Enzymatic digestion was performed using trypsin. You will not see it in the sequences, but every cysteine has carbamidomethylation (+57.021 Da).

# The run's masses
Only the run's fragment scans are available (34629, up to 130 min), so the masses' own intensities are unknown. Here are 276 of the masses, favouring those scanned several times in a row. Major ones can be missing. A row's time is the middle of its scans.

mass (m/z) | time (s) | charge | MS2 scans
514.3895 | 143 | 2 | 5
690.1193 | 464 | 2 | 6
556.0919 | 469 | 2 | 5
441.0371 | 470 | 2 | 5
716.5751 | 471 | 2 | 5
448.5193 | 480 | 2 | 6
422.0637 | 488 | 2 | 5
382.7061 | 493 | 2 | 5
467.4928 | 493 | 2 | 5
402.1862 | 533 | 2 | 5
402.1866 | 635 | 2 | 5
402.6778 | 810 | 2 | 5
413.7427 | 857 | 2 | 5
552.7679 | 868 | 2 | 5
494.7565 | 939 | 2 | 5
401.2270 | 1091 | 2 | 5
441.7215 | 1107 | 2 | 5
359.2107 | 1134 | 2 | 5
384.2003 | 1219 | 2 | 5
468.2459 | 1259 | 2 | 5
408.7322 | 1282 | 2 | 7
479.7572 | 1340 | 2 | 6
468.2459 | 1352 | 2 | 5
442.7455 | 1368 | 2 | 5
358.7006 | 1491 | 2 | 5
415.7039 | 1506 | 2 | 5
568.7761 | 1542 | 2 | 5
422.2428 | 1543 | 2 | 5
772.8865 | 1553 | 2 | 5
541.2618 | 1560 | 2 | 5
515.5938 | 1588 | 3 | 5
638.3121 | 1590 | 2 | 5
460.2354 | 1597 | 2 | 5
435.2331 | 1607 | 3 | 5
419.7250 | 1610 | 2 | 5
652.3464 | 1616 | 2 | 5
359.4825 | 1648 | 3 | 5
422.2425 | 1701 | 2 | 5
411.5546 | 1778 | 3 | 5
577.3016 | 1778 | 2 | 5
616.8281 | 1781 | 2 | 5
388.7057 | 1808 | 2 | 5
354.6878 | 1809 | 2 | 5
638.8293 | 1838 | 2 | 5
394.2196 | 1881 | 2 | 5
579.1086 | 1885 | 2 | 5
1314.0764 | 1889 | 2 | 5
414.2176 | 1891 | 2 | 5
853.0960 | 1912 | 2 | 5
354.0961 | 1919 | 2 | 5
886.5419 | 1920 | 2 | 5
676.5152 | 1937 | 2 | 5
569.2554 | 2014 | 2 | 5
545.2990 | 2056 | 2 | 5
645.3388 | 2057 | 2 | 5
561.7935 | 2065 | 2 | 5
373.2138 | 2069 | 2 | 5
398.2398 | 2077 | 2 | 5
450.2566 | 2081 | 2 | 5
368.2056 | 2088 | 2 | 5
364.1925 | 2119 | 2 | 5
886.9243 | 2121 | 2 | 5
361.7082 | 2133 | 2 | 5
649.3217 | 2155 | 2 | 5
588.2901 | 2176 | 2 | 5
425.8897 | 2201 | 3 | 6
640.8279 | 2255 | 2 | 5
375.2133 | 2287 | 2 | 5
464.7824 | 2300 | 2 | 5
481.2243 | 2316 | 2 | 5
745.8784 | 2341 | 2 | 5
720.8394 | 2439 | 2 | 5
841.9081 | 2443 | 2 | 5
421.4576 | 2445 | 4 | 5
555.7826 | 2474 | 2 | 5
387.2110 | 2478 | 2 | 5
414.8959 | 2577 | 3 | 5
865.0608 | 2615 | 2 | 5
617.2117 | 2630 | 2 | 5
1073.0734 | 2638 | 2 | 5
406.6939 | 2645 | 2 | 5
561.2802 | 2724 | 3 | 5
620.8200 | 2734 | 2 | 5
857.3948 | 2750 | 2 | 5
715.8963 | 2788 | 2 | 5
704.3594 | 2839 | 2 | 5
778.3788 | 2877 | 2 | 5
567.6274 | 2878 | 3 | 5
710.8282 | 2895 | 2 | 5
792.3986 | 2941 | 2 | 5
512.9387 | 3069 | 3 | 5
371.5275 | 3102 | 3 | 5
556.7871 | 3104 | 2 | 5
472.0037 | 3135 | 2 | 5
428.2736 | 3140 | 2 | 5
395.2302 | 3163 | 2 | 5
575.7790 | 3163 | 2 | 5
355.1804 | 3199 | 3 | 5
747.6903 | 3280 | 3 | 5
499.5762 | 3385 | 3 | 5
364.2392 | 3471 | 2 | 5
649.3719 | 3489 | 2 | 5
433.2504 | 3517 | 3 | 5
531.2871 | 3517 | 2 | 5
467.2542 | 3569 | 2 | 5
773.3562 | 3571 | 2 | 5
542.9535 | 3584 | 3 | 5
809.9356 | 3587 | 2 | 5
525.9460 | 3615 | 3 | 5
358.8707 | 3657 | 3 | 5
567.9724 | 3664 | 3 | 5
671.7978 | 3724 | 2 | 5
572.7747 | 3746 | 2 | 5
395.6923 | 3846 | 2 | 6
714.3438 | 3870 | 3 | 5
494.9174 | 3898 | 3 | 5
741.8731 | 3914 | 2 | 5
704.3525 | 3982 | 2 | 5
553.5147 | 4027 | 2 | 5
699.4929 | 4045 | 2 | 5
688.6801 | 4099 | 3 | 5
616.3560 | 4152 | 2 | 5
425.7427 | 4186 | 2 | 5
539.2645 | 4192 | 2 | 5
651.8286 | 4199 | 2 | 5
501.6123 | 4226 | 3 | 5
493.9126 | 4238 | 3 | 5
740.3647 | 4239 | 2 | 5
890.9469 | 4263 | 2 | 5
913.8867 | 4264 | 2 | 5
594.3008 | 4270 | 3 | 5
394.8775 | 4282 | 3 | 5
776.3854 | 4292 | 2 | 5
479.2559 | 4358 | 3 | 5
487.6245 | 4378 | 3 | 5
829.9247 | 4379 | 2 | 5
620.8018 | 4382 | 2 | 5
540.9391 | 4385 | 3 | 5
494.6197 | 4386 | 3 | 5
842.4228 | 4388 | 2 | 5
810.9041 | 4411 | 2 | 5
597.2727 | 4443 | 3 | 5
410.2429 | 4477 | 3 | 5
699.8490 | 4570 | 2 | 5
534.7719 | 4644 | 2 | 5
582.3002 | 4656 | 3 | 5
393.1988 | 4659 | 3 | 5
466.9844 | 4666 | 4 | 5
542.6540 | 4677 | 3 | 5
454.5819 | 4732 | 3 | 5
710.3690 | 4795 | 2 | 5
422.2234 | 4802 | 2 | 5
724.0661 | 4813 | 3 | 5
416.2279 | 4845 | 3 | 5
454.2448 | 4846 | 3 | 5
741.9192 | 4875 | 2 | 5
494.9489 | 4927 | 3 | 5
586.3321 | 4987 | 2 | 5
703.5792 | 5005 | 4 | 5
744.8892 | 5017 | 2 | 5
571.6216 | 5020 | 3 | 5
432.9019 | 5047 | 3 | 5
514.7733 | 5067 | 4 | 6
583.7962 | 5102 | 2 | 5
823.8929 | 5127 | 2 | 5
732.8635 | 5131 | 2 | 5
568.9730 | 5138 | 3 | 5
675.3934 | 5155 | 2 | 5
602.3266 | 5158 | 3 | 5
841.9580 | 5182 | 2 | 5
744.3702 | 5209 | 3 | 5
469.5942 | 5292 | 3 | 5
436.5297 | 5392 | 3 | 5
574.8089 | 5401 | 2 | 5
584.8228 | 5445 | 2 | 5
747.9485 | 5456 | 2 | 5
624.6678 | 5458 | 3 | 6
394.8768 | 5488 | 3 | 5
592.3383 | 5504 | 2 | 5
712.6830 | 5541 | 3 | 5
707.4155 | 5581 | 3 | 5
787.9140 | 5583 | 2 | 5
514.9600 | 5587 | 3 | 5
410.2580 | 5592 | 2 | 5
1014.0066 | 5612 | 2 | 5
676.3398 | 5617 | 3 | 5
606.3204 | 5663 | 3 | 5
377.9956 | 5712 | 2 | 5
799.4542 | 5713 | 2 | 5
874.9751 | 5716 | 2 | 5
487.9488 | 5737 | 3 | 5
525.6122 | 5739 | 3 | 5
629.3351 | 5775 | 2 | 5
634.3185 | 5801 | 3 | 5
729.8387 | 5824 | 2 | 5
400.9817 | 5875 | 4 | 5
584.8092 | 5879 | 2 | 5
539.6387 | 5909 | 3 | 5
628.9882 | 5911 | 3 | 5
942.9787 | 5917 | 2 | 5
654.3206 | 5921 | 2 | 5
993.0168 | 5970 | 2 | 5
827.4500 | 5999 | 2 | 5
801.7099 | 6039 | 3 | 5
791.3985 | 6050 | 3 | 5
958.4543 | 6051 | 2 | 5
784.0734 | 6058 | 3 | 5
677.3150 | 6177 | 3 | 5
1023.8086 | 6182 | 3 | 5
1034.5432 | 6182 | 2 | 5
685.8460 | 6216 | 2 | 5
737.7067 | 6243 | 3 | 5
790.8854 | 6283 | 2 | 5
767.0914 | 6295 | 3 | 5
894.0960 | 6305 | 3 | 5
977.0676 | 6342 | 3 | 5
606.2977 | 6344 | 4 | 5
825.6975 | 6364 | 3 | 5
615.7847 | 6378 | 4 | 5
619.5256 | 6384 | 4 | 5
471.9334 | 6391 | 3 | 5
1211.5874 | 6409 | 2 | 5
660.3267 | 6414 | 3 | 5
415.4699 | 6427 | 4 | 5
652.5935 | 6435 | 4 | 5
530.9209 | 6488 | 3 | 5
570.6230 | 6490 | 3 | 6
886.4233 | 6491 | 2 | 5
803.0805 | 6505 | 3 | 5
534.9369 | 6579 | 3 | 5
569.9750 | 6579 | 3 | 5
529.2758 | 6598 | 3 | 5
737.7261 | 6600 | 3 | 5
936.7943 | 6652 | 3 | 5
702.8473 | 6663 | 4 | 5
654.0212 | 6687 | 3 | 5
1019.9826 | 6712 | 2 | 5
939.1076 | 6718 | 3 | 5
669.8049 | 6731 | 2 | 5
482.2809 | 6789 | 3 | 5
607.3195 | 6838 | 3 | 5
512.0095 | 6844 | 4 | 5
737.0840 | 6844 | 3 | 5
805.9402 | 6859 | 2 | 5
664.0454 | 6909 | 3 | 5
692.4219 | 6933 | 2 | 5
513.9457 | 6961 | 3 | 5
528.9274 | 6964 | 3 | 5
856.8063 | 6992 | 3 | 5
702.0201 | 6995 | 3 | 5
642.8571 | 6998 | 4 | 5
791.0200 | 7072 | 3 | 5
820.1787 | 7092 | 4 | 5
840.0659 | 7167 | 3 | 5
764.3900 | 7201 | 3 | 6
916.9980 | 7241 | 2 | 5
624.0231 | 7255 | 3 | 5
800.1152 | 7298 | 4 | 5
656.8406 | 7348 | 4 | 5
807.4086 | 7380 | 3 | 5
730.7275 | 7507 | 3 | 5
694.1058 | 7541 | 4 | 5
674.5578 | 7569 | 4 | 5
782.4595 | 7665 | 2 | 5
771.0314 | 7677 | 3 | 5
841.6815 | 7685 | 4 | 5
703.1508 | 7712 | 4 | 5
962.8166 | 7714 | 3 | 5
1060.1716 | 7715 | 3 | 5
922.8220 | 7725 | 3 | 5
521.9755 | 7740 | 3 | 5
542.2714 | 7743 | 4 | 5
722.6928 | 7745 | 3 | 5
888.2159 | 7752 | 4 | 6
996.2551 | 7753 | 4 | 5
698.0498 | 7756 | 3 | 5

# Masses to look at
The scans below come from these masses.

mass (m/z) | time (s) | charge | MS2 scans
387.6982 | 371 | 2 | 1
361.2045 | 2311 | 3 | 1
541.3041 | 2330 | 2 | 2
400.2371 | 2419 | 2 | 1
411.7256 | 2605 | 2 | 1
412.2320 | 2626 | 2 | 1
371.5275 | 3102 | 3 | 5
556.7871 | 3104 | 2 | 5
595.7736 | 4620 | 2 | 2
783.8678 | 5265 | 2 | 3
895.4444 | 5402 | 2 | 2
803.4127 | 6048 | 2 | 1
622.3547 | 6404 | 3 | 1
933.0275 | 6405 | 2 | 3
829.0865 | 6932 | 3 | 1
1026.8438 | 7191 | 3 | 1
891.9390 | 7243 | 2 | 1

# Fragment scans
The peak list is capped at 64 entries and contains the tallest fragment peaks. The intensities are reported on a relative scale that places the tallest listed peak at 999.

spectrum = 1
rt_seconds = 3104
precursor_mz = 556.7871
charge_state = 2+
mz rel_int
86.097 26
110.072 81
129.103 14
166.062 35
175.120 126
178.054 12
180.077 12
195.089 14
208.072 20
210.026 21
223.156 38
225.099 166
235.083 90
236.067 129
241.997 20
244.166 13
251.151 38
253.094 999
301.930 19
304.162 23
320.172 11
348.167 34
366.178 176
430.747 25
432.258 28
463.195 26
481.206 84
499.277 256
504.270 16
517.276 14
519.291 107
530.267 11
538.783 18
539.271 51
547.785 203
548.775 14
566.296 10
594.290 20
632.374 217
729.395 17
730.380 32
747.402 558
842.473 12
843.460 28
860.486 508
Assignments: y1 175.120, y2 304.162, y3 432.258, y4 519.291, y5 632.374, y6 747.402, y7 860.486, y7^2+ 430.747, y8^2+ 499.277, b2 253.094, b3 366.178, b4 481.206, b5 594.290, y6-18 729.395, y6-17 730.380, y7-18 842.473, y7-17 843.460, b2-18 235.083, b3-18 348.167, b4-18 463.195, a2 225.099, a5 566.296, p-18^2+ 547.785, internal-HI-28 223.156, internal-HI 251.151, L/I immonium 86.097, H immonium 110.072
Best hit: DHIDLSKER (confidence 0.99)

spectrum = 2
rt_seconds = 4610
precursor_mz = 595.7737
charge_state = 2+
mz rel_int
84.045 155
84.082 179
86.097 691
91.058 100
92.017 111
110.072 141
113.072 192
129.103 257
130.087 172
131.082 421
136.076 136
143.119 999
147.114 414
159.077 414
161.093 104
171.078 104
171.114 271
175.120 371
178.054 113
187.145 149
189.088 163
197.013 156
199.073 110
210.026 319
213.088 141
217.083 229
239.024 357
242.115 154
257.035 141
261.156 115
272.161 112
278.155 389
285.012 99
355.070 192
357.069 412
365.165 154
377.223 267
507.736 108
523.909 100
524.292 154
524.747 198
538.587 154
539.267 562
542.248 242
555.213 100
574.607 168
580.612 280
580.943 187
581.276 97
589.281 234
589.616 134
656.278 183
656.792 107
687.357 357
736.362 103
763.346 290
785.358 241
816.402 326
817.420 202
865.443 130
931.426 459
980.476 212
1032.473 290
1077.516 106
Assignments: y1 147.114, y2 278.155, y3 377.223, y4 524.292, y5 687.357, y6 816.402, y7 931.426, y8 1032.473, b2 159.077, y1-18 129.103, y1-17 130.087, y8-18^2+ 507.736, b3-18 242.115, a2 131.082, internal-DEYF 555.213, E-18 immonium 84.045, K-17 immonium 84.082, Y immonium 136.076
Best hit: ASTDEYFVMK (confidence 0.99)

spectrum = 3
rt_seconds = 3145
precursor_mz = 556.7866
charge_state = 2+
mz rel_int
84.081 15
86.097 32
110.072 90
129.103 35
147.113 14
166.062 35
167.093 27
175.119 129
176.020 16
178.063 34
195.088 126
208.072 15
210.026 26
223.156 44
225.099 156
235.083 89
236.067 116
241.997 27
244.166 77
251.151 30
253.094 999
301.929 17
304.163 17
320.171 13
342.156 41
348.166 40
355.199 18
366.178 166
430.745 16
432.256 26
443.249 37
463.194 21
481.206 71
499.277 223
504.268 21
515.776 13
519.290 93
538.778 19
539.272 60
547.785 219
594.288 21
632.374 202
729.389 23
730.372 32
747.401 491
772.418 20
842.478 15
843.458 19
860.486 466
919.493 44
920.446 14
Same precursor as scan 1. Recurring here: that scan's y2, y3, y4, y5, y6, y7, y7^2+ and y8^2+.
Assignments: y1 175.119, y2 304.163, y3 432.256, y4 519.290, y5 632.374, y6 747.401, y7 860.486, y7^2+ 430.745, y8^2+ 499.277, b2 253.094, b3 366.178, b4 481.206, b5 594.288, y6-18 729.389, y6-17 730.372, y7-18 842.478, y7-17 843.458, b2-18 235.083, b3-18 348.166, b4-18 463.194, b8-18 920.446, a2 225.099, p-18^2+ 547.785, internal-HI-28 223.156, internal-HI 251.151, K-17 immonium 84.081, L/I immonium 86.097, H immonium 110.072
Best hit: DHIDLSKER (confidence 0.99)

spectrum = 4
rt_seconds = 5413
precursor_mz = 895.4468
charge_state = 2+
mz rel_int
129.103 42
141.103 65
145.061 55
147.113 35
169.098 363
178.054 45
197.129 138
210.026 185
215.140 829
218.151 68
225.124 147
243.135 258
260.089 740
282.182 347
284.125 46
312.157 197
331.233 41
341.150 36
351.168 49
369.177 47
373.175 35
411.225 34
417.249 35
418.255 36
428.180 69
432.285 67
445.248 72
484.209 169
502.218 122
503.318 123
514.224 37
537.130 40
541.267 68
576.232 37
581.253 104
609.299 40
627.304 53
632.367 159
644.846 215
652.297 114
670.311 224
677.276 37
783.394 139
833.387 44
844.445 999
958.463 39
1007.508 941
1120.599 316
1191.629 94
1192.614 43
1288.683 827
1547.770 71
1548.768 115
Assignments: y1 147.113, y2 218.151, y3 331.233, y4 432.285, y5 503.318, y6 632.367, y8 844.445, y9 1007.508, y10 1120.599, y11 1191.629, y12 1288.683, y12^2+ 644.846, y15 1547.770, b2 243.135, b5 502.218, b7 670.311, b8 783.394, y1-18 129.103, b2-18 225.124, b3-18 312.157, b4-18 369.177, b5-18 484.209, b6-18 581.253, b7-18 652.297, a2 215.140, internal-PA-28 141.103, internal-SG 145.061, internal-PA 169.098, internal-SGD 260.089, internal-PAI 282.182, internal-DPA 284.125, internal-GDPA 341.150, internal-ISGD 373.175, internal-PAIY 445.248, internal-PDEATL 627.304, y15 iso1 1548.768
Best hit: EISGDPAIYPDEATLAK (confidence 0.99)

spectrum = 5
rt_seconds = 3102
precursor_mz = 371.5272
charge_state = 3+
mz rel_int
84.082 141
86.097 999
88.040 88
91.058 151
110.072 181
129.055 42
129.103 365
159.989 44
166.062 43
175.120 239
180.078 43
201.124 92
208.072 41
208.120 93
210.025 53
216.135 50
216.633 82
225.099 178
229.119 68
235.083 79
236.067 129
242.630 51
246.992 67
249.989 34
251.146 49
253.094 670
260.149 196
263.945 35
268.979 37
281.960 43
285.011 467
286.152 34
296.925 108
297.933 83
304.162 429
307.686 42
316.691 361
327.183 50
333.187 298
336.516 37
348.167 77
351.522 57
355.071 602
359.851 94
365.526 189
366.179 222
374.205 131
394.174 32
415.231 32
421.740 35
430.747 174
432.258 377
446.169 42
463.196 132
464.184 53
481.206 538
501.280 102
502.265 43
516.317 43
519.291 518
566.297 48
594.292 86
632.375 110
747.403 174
The same neutral mass as scan 1, in a different charge state and at about the same time. Recurring here: that scan's b5, y1, y2, y3, y4, y5, y6 and y7^2+.
Assignments: y1 175.120, y2 304.162, y3 432.258, y3^2+ 216.633, y4 519.291, y4^2+ 260.149, y5 632.375, y5^2+ 316.691, y6 747.403, y6^2+ 374.205, y7^2+ 430.747, y8^3+ 333.187, b2 253.094, b3 366.179, b4 481.206, b5 594.292, y2-18 286.152, y3-17 415.231, y3-17^2+ 208.120, y4-18 501.280, y4-17 502.265, y4-18^2+ 251.146, y5-18^2+ 307.686, y7-18^2+ 421.740, b2-18 235.083, b3-18 348.167, b4-18 463.196, a1 88.040, a2 225.099, a5 566.297, p-18^3+ 365.526, internal-LS 201.124, internal-SK 216.135, internal-ID 229.119, K-17 immonium 84.082, L/I immonium 86.097, H immonium 110.072
Best hit: DHIDLSKER (confidence 0.99)

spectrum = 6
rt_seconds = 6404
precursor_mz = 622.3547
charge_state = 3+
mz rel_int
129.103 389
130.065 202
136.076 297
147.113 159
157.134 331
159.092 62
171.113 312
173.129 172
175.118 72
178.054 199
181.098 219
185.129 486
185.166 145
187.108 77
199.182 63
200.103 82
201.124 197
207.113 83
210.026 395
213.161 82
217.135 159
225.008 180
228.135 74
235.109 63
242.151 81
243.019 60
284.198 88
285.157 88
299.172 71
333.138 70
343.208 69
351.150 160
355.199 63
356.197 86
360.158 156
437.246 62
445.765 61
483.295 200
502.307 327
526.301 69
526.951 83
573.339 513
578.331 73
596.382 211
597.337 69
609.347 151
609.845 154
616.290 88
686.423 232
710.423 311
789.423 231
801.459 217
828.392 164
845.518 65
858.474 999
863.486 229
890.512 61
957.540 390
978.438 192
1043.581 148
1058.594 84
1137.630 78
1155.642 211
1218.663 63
Assignments: y1 147.113, y5 502.307, y6 573.339, y7 686.423, y8 801.459, y9 858.474, y10 957.540, y11 1058.594, y12 1155.642, y12^2+ 578.331, b2 185.129, b3 284.198, b5 483.295, b6 596.382, b7 710.423, y1-18 129.103, y2-17 201.124, y12-18 1137.630, b9-18 890.512, a2 157.134, internal-AV 171.113, internal-AQ 200.103, internal-LN 228.135, internal-QL 242.151, internal-GNL 285.157, internal-VAQ 299.172, internal-PTVG 355.199, internal-QLN 356.197
Best hit: IAVAQLNPTVGDIAGNLAK (confidence 0.99)

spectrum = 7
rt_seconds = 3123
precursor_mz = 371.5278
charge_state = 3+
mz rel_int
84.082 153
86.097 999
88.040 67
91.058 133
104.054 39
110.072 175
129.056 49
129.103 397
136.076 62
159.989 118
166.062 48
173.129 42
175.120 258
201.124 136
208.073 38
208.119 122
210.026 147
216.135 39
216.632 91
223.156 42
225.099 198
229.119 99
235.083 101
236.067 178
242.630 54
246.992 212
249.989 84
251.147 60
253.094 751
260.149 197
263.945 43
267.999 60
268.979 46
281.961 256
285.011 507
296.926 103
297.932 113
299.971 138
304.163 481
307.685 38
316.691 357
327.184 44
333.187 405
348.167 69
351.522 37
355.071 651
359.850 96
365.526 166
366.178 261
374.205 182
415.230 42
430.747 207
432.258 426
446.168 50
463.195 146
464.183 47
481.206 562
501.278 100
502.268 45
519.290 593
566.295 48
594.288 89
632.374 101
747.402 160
Same precursor as scan 5 and at about the same time. The peaks in common include that scan's y4, y4^2+, y5, y5^2+, y6, y6^2+, y7^2+ and y8^3+.
Assignments: y1 175.120, y2 304.163, y3 432.258, y3^2+ 216.632, y4 519.290, y4^2+ 260.149, y5 632.374, y5^2+ 316.691, y6 747.402, y6^2+ 374.205, y7^2+ 430.747, y8^3+ 333.187, b2 253.094, b3 366.178, b4 481.206, b5 594.288, y3-17 415.230, y3-17^2+ 208.119, y4-18 501.278, y4-17 502.268, y5-18^2+ 307.685, b2-18 235.083, b3-18 348.167, b4-18 463.195, a1 88.040, a2 225.099, a5 566.295, p-18^3+ 365.526, internal-LS-28 173.129, internal-LS 201.124, internal-SK 216.135, internal-ID 229.119, K-17 immonium 84.082, L/I immonium 86.097, H immonium 110.072
Best hit: DHIDLSKER (confidence 0.99)

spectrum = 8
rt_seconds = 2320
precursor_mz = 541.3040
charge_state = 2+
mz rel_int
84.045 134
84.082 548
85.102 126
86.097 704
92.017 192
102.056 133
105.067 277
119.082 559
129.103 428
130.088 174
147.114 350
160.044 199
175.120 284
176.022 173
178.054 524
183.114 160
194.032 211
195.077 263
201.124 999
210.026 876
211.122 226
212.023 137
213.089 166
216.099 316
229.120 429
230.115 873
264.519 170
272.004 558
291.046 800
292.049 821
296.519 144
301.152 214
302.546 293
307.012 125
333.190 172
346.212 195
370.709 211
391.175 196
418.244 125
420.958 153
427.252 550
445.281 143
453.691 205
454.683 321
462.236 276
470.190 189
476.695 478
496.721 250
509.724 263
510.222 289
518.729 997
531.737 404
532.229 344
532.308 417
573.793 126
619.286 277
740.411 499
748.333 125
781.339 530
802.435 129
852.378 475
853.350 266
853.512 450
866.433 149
Assignments: y1 147.114, y3 346.212, y4 445.281, y7 740.411, y7^2+ 370.709, y8^2+ 427.252, b2 229.120, y1-18 129.103, y1-17 130.088, y6-18^2+ 333.190, y8-18^2+ 418.244, a1 102.056, a2 201.124, p-18^2+ 532.308, E-18 immonium 84.045, K-17 immonium 84.082, L/I immonium 86.097
Best hit: EVLGTHVAQK (confidence 0.99)

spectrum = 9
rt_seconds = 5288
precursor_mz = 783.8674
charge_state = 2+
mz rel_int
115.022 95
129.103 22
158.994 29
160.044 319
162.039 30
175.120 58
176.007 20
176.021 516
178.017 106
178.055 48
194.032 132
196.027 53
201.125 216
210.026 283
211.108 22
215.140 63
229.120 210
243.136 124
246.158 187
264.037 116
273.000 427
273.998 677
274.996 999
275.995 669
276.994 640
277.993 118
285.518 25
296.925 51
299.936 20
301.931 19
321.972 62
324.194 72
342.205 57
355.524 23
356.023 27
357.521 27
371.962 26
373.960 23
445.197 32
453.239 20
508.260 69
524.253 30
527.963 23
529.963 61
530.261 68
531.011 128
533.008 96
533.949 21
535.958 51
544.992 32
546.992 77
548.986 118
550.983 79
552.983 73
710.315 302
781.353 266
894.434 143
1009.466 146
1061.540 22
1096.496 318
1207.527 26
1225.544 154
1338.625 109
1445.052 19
Assignments: y1 175.120, y2 246.158, y4 524.253, y6 710.315, y7 781.353, y8 894.434, y9 1009.466, y10 1096.496, y11 1225.544, y12 1338.625, b2 229.120, b3 342.205, y11-18 1207.527, b2-18 211.108, b3-18 324.194, b4-18 453.239, a2 201.125, internal-LESD 445.197
Best hit: EVLESDLAGEYDAR (confidence 0.99)

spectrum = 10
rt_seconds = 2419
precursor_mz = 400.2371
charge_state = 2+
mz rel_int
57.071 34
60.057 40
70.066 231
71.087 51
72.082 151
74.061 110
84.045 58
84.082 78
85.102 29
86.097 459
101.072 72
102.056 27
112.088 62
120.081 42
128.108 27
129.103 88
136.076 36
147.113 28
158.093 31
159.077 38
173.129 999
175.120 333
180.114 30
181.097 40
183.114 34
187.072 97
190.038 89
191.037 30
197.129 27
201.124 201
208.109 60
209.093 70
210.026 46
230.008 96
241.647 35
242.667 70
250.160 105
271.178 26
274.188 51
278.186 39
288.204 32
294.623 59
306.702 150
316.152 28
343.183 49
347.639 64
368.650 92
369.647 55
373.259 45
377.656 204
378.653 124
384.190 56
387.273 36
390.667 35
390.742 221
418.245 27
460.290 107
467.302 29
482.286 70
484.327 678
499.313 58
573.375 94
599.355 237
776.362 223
Assignments: y1 175.120, y2 288.204, y3 387.273, y4 484.327, y4^2+ 242.667, y5 599.355, b2 201.124, b3 316.152, y1-17 158.093, y2-17 271.178, y4-17 467.302, b2-18 183.114, a1 74.061, a2 173.129, internal-PV 197.129, P immonium 70.066, V immonium 72.082, L/I immonium 86.097, R-17 immonium 112.088
Best hit: TVDPVIR (confidence 0.99)

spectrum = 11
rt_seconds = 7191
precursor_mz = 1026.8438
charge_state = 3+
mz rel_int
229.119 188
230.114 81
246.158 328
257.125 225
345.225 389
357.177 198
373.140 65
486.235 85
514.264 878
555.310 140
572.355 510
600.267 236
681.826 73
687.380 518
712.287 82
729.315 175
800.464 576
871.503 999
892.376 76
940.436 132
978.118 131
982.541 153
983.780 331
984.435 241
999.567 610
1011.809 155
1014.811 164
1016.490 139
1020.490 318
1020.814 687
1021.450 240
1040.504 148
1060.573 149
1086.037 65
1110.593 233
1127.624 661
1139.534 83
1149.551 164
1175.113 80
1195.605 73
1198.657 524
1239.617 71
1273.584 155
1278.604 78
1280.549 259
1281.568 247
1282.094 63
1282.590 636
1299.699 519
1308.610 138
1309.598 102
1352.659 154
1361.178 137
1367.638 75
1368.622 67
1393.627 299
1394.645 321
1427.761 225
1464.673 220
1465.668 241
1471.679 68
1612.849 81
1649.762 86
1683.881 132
Assignments: y2 246.158, y3 345.225, y5 572.355, y6 687.380, y7 800.464, y8 871.503, y9 999.567, y10 1127.624, y11 1198.657, y12 1299.699, y13 1427.761, y15 1612.849, y16 1683.881, b2 229.119, b3 357.177, b5 600.267, b6 729.315, b7 892.376, b10 1280.549, b11 1393.627, b12 1464.673, b14 1649.762, y9-17 982.541, y10-17 1110.593, y10-18^2+ 555.310, b6-17 712.287, p-17^3+ 1020.490, internal-QT 230.114, internal-QQ 257.125, b12 iso1 1465.668
Best hit: DIQNEEYEKMLAGQQTAQQALDNIVAR isolated at M+2 (confidence 0.98)

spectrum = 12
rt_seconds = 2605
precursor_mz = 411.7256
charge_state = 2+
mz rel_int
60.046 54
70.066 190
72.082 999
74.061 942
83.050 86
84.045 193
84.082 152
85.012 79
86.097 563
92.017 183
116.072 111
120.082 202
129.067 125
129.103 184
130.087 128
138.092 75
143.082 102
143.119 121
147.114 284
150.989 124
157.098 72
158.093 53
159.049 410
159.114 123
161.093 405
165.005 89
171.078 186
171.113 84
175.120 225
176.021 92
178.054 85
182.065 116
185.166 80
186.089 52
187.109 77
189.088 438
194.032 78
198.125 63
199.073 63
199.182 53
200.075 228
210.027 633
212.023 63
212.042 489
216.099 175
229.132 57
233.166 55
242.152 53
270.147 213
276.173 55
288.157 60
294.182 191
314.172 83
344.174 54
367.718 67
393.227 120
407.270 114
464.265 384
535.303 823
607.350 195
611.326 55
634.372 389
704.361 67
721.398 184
Assignments: y1 175.120, y3 393.227, y4 464.265, y5 535.303, y6 634.372, y7 721.398, b2 189.088, b3 288.157, y1-17 158.093, y2-17 229.132, b2-18 171.078, b3-18 270.147, a1 74.061, a2 161.093, internal-AA 143.082, internal-VA-28 143.119, internal-SV-28 159.114, internal-VA 171.113, internal-SV 187.109, internal-VAA 242.152, S immonium 60.046, V immonium 72.082, F immonium 120.082
Best hit: TSVAAFAR (confidence 0.99)

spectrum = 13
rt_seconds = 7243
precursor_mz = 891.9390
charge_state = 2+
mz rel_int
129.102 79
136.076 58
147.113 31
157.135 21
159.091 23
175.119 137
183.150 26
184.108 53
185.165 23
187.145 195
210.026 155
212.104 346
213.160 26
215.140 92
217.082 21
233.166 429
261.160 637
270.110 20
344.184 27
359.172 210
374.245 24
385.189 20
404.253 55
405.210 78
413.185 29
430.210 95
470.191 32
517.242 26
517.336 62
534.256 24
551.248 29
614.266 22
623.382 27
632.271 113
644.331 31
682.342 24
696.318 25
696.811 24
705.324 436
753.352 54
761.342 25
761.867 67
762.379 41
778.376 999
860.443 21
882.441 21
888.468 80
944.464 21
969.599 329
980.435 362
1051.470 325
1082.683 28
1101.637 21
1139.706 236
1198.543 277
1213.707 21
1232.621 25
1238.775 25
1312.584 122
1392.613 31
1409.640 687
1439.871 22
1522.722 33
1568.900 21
Assignments: y1 175.119, y3 405.210, y4 534.256, y6 778.376, y8 980.435, y9 1051.470, y10 1198.543, y11 1312.584, y12 1409.640, y12^2+ 705.324, y13 1522.722, y13^2+ 761.867, b2 261.160, b3 374.245, y6-17 761.342, y12-17 1392.613, y12-18^2+ 696.318, y12-17^2+ 696.811, y13-17^2+ 753.352, a2 233.166, internal-PN-28 184.108, internal-PN 212.104, internal-PNF 359.172, internal-PNFA 430.210, internal-PNFAS 517.242, internal-PNFASD 632.271
Best hit: FLLPNFASDPFETER (confidence 0.99)
Probably co-isolated: TIESNVGLPLEIIGLSK (2+), giving y1 147.113, b2 215.140, b3 344.184, y4 404.253, y5 517.336, b6 644.331, y9 969.599, y10 1082.683, y11 1139.706, y12 1238.775, y15 1568.900

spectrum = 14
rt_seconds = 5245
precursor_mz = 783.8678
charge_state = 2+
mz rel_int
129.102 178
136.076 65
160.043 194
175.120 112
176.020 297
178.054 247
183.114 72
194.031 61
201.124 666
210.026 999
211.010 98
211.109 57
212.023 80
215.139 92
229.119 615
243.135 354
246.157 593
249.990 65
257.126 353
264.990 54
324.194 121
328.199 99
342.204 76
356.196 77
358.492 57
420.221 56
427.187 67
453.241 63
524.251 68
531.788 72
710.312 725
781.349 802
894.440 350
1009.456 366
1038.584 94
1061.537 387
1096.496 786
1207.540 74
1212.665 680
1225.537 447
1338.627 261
Same precursor as scan 9. The peaks in common include that scan's y4, y6, y7, y8, y9, y10, y11 and y12.
Assignments: y1 175.120, y2 246.157, y4 524.251, y6 710.312, y7 781.349, y8 894.440, y9 1009.456, y10 1096.496, y11 1225.537, y12 1338.627, b2 229.119, b3 342.204, y11-18 1207.540, b2-18 211.109, b3-18 324.194, b4-18 453.241, a2 201.124, internal-LE-28 215.139, internal-LE 243.135, Y immonium 136.076
Best hit: EVLESDLAGEYDAR (confidence 0.99)

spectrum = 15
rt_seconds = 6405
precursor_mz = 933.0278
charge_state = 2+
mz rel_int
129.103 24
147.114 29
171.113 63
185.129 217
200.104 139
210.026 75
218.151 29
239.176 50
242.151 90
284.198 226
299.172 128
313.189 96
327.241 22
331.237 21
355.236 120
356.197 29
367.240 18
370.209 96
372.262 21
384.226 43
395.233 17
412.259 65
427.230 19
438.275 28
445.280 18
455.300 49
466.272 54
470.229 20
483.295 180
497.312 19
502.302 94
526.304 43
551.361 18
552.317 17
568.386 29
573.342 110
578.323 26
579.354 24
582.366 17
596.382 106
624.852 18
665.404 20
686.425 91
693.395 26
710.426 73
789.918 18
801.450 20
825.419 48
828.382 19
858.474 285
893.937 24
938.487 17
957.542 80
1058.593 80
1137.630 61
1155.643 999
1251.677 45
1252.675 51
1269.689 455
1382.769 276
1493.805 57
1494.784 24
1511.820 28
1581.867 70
The same neutral mass as scan 6, at another charge and at about the same time. Shared peaks include that scan's y6, y7, y8, y9, y10, y11, y12 and y12^2+.
Assignments: y1 147.114, y2 218.151, y3 331.237, y4 445.280, y5 502.302, y6 573.342, y7 686.425, y8 801.450, y9 858.474, y10 957.542, y11 1058.593, y12 1155.643, y12^2+ 578.323, y13 1269.689, y14 1382.769, y16 1581.867, b2 185.129, b3 284.198, b4 355.236, b5 483.295, b6 596.382, b7 710.426, y1-18 129.103, y12-18 1137.630, y13-18 1251.677, y15-17 1493.805, b5-17 466.272, b6-17 579.354, b7-17 693.395, a4 327.241, a5 455.300, a6 568.386, internal-AV 171.113, internal-AQ 200.104, internal-QL 242.151, internal-VAQ 299.172, internal-AQL 313.189, internal-QLN 356.197, internal-AVAQ 370.209, internal-VAQL 412.259, internal-AQLN 427.230, internal-PTVGD 470.229, y13-18 iso1 1252.675
Best hit: IAVAQLNPTVGDIAGNLAK (confidence 0.99)

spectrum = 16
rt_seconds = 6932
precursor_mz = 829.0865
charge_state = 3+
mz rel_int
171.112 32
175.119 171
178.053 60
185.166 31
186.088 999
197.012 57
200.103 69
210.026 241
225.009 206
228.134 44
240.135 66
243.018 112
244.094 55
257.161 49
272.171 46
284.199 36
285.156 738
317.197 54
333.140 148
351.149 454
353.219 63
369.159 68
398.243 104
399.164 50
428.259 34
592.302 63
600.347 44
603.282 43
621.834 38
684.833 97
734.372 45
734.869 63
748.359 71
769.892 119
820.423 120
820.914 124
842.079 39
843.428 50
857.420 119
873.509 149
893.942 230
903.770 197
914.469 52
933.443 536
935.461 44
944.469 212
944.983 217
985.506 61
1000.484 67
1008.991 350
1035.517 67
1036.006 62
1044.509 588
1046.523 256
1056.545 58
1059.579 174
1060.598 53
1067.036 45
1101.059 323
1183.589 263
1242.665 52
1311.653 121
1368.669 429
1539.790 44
Assignments: y1 175.119, y3 317.197, y7 748.359, y9 933.443, y10 1046.523, y11 1183.589, y11^2+ 592.302, y12 1311.653, y13 1368.669, y13^2+ 684.833, y14^2+ 734.372, y15^2+ 769.892, y16^2+ 820.423, y17^2+ 893.942, y18^2+ 944.469, y19^2+ 1008.991, y20^2+ 1044.509, y21^2+ 1101.059, b2 186.088, b3 285.156, b4 398.243, y18-18^2+ 935.461, y19-17^2+ 1000.484, y20-18^2+ 1035.517, y20-17^2+ 1036.006, a3 257.161, internal-AV 171.112, internal-AVG 228.134, internal-NE 244.094, internal-VIA 284.199, y14^2+ iso1 734.869
Best hit: ANVIAETFTAVGQHIGQSTNEAAR (confidence 0.99)

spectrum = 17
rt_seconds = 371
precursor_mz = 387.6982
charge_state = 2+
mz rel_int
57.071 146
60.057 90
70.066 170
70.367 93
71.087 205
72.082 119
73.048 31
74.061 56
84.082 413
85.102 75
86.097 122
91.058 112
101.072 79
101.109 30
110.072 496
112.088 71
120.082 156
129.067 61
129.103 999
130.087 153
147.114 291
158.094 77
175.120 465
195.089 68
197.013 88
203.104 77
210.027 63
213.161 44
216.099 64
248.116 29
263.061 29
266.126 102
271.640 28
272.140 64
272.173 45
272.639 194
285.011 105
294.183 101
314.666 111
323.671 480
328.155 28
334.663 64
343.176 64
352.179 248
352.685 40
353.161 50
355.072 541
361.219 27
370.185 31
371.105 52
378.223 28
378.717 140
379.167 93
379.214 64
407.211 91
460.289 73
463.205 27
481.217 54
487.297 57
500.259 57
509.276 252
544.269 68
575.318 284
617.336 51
Assignments: y1 147.114, y2 294.183, y4 509.276, y5^2+ 323.671, y6^2+ 352.179, b2 129.067, b3 266.126, b4 353.161, b5 481.217, y1-18 129.103, y1-17 130.087, y5-18^2+ 314.666, y6-18^2+ 343.176, b3-18 248.116, b5-18 463.205, a2 101.072, K-17 immonium 84.082, K immonium 101.109, H immonium 110.072, F immonium 120.082
Best hit: AGHSQFK (confidence 0.99)

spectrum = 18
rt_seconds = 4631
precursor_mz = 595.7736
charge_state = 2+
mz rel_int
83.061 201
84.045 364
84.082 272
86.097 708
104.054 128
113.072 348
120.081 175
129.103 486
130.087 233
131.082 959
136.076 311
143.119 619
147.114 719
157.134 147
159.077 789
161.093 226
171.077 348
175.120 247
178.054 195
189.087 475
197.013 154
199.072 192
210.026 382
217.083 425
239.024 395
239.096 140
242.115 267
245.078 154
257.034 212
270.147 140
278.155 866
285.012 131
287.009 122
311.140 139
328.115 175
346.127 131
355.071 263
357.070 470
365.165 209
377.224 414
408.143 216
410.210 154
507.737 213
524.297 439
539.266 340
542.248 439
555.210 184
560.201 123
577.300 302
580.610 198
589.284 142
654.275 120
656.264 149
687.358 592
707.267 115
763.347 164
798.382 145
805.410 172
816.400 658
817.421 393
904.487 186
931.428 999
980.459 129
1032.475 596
Same precursor as scan 2 and at about the same time. Shared peaks include scan 2's y1, y2, y3, y4, y5, y6, y7 and y8.
Assignments: y1 147.114, y2 278.155, y3 377.224, y4 524.297, y5 687.358, y6 816.400, y7 931.428, y8 1032.475, b2 159.077, y1-18 129.103, y1-17 130.087, y6-18 798.382, y8-18^2+ 507.737, b3-18 242.115, a2 131.082, internal-ST-28 161.093, internal-ST-18 171.077, internal-ST 189.087, internal-TD-18 199.072, internal-TD 217.083, internal-DE 245.078, internal-YF 311.140, internal-TDE-18 328.115, internal-TDE 346.127, internal-DEY 408.143, internal-YFV 410.210, internal-DEYF 555.210, E-18 immonium 84.045, K-17 immonium 84.082, M immonium 104.054, F immonium 120.081, Y immonium 136.076
Best hit: ASTDEYFVMK (confidence 0.99)

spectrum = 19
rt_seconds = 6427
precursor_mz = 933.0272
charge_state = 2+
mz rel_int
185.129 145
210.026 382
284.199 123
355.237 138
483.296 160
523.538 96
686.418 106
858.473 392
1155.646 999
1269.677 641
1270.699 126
Same precursor as scan 15 and at about the same time. Shared peaks include that scan's b2, b3, b4, b5, y7, y9, y12 and y13.
Assignments: y7 686.418, y9 858.473, y12 1155.646, y13 1269.677, b2 185.129, b3 284.199, b4 355.237, b5 483.296
Best hit: IAVAQLNPTVGDIAGNLAK (confidence 0.90)

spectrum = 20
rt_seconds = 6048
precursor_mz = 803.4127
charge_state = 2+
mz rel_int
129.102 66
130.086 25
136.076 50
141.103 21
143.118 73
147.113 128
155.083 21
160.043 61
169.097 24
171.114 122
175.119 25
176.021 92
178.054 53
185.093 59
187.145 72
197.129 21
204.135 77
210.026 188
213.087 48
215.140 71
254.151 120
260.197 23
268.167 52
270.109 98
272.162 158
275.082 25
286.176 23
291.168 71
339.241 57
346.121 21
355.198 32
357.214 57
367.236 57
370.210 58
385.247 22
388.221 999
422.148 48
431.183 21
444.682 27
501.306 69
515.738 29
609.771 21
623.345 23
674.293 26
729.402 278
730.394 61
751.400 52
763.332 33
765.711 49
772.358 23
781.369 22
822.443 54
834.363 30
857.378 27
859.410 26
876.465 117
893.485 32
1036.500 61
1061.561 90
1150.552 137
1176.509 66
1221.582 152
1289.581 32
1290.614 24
Assignments: y1 147.113, y2 204.135, y3 291.168, y4 388.221, y5 501.306, y7 729.402, y8 876.465, y9 1036.500, y10 1150.552, y11 1221.582, b2 171.114, b3 272.162, b4 385.247, y1-18 129.102, y1-17 130.086, y4-18 370.210, b3-18 254.151, b4-18 367.236, b8-18 859.410, a2 143.118, internal-PS 185.093, internal-TL-28 187.145, internal-TL-18 197.129, internal-TL 215.140, internal-ATL-18 268.167, internal-NC 275.082, internal-ATL 286.176, internal-ANC 346.121, internal-IPSG 355.198, internal-ATLA 357.214, internal-NCF 422.148
Best hit: VATLANCFPMIPSGK (confidence 0.99)

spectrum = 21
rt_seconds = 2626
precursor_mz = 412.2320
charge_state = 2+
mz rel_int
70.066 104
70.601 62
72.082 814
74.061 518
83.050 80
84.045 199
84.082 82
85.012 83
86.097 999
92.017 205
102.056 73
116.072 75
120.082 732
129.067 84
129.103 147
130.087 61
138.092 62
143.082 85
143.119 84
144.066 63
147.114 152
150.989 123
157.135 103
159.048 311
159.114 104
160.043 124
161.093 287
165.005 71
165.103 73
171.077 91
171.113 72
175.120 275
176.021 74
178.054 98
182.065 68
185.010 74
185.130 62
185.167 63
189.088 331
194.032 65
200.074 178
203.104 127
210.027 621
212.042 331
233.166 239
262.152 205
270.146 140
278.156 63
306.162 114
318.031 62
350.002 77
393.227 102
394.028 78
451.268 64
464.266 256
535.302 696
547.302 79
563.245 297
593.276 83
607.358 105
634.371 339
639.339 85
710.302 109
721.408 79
Assignments: y1 175.120, y3 393.227, y4 464.266, y5 535.302, y6 634.371, y7 721.408, b2 189.088, b2-18 171.077, b3-18 270.146, a1 74.061, a2 161.093, V immonium 72.082, F immonium 120.082
Best hit: TSVAAFAR isolated at M+1 (confidence 0.90)

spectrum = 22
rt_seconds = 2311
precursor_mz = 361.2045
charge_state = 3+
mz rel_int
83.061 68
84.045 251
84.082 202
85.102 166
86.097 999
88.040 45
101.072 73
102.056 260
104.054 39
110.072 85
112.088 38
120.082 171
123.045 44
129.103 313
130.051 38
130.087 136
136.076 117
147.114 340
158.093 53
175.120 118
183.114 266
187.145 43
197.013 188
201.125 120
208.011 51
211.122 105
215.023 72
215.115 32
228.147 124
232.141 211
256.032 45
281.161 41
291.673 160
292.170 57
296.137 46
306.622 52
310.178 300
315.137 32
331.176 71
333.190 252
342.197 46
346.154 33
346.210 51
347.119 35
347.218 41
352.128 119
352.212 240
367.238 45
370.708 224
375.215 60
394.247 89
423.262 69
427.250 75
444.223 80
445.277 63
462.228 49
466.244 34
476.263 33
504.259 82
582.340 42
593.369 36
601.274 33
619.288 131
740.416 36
The same neutral mass as scan 8, in a different charge state and at about the same time. The peaks in common include that scan's y1, y3, y4, y7^2+ and y8^2+.
Assignments: y1 147.114, y3 346.210, y4 445.277, y5 582.340, y5^2+ 291.673, y7^2+ 370.708, y8^2+ 427.250, y1-18 129.103, y1-17 130.087, y6-18^2+ 333.190, a1 102.056, a2 201.125, internal-GTH 296.137, E-18 immonium 84.045, K-17 immonium 84.082, L/I immonium 86.097, Q immonium 101.072, H immonium 110.072
Best hit: EVLGTHVAQK (confidence 0.99)

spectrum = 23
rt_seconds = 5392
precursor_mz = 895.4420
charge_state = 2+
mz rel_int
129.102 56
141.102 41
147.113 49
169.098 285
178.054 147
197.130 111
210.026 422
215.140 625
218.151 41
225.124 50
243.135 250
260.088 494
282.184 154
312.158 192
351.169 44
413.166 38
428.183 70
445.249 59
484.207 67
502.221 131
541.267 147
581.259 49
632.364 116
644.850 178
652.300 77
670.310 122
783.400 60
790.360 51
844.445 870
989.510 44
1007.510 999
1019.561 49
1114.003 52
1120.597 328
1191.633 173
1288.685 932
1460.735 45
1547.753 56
The same precursor as scan 4 and at about the same time. The peaks in common include scan 4's y6, y8, y9, y10, y11, y12, y12^2+ and y15.
Assignments: y1 147.113, y2 218.151, y6 632.364, y8 844.445, y9 1007.510, y10 1120.597, y11 1191.633, y12 1288.685, y12^2+ 644.850, y14 1460.735, y15 1547.753, b2 243.135, b5 502.221, b7 670.310, b8 783.400, y1-18 129.102, y9-18 989.510, b2-18 225.124, b3-18 312.158, b5-18 484.207, b6-18 581.259, b7-18 652.300, a2 215.140, internal-PA-28 141.102, internal-PA 169.098, internal-SGD 260.088, internal-PAI 282.184, internal-PDEA 413.166, internal-PAIY 445.249
Best hit: EISGDPAIYPDEATLAK (confidence 0.90)

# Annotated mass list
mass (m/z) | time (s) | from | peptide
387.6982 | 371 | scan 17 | AGHSQFK
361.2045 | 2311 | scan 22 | EVLGTHVAQK
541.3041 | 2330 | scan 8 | EVLGTHVAQK
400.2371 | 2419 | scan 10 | TVDPVIR
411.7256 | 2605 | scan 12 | TSVAAFAR
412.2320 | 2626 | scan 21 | TSVAAFAR isolated at M+1
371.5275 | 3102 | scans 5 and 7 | DHIDLSKER
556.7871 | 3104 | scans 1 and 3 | DHIDLSKER
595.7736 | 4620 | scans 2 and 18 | ASTDEYFVMK
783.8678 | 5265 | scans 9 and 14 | EVLESDLAGEYDAR
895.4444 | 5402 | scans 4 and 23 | EISGDPAIYPDEATLAK
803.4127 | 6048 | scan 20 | VATLANCFPMIPSGK
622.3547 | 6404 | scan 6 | IAVAQLNPTVGDIAGNLAK
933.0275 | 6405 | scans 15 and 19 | IAVAQLNPTVGDIAGNLAK
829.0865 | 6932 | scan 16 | ANVIAETFTAVGQHIGQSTNEAAR
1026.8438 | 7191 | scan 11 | DIQNEEYEKMLAGQQTAQQALDNIVAR isolated at M+2
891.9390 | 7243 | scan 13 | FLLPNFASDPFETER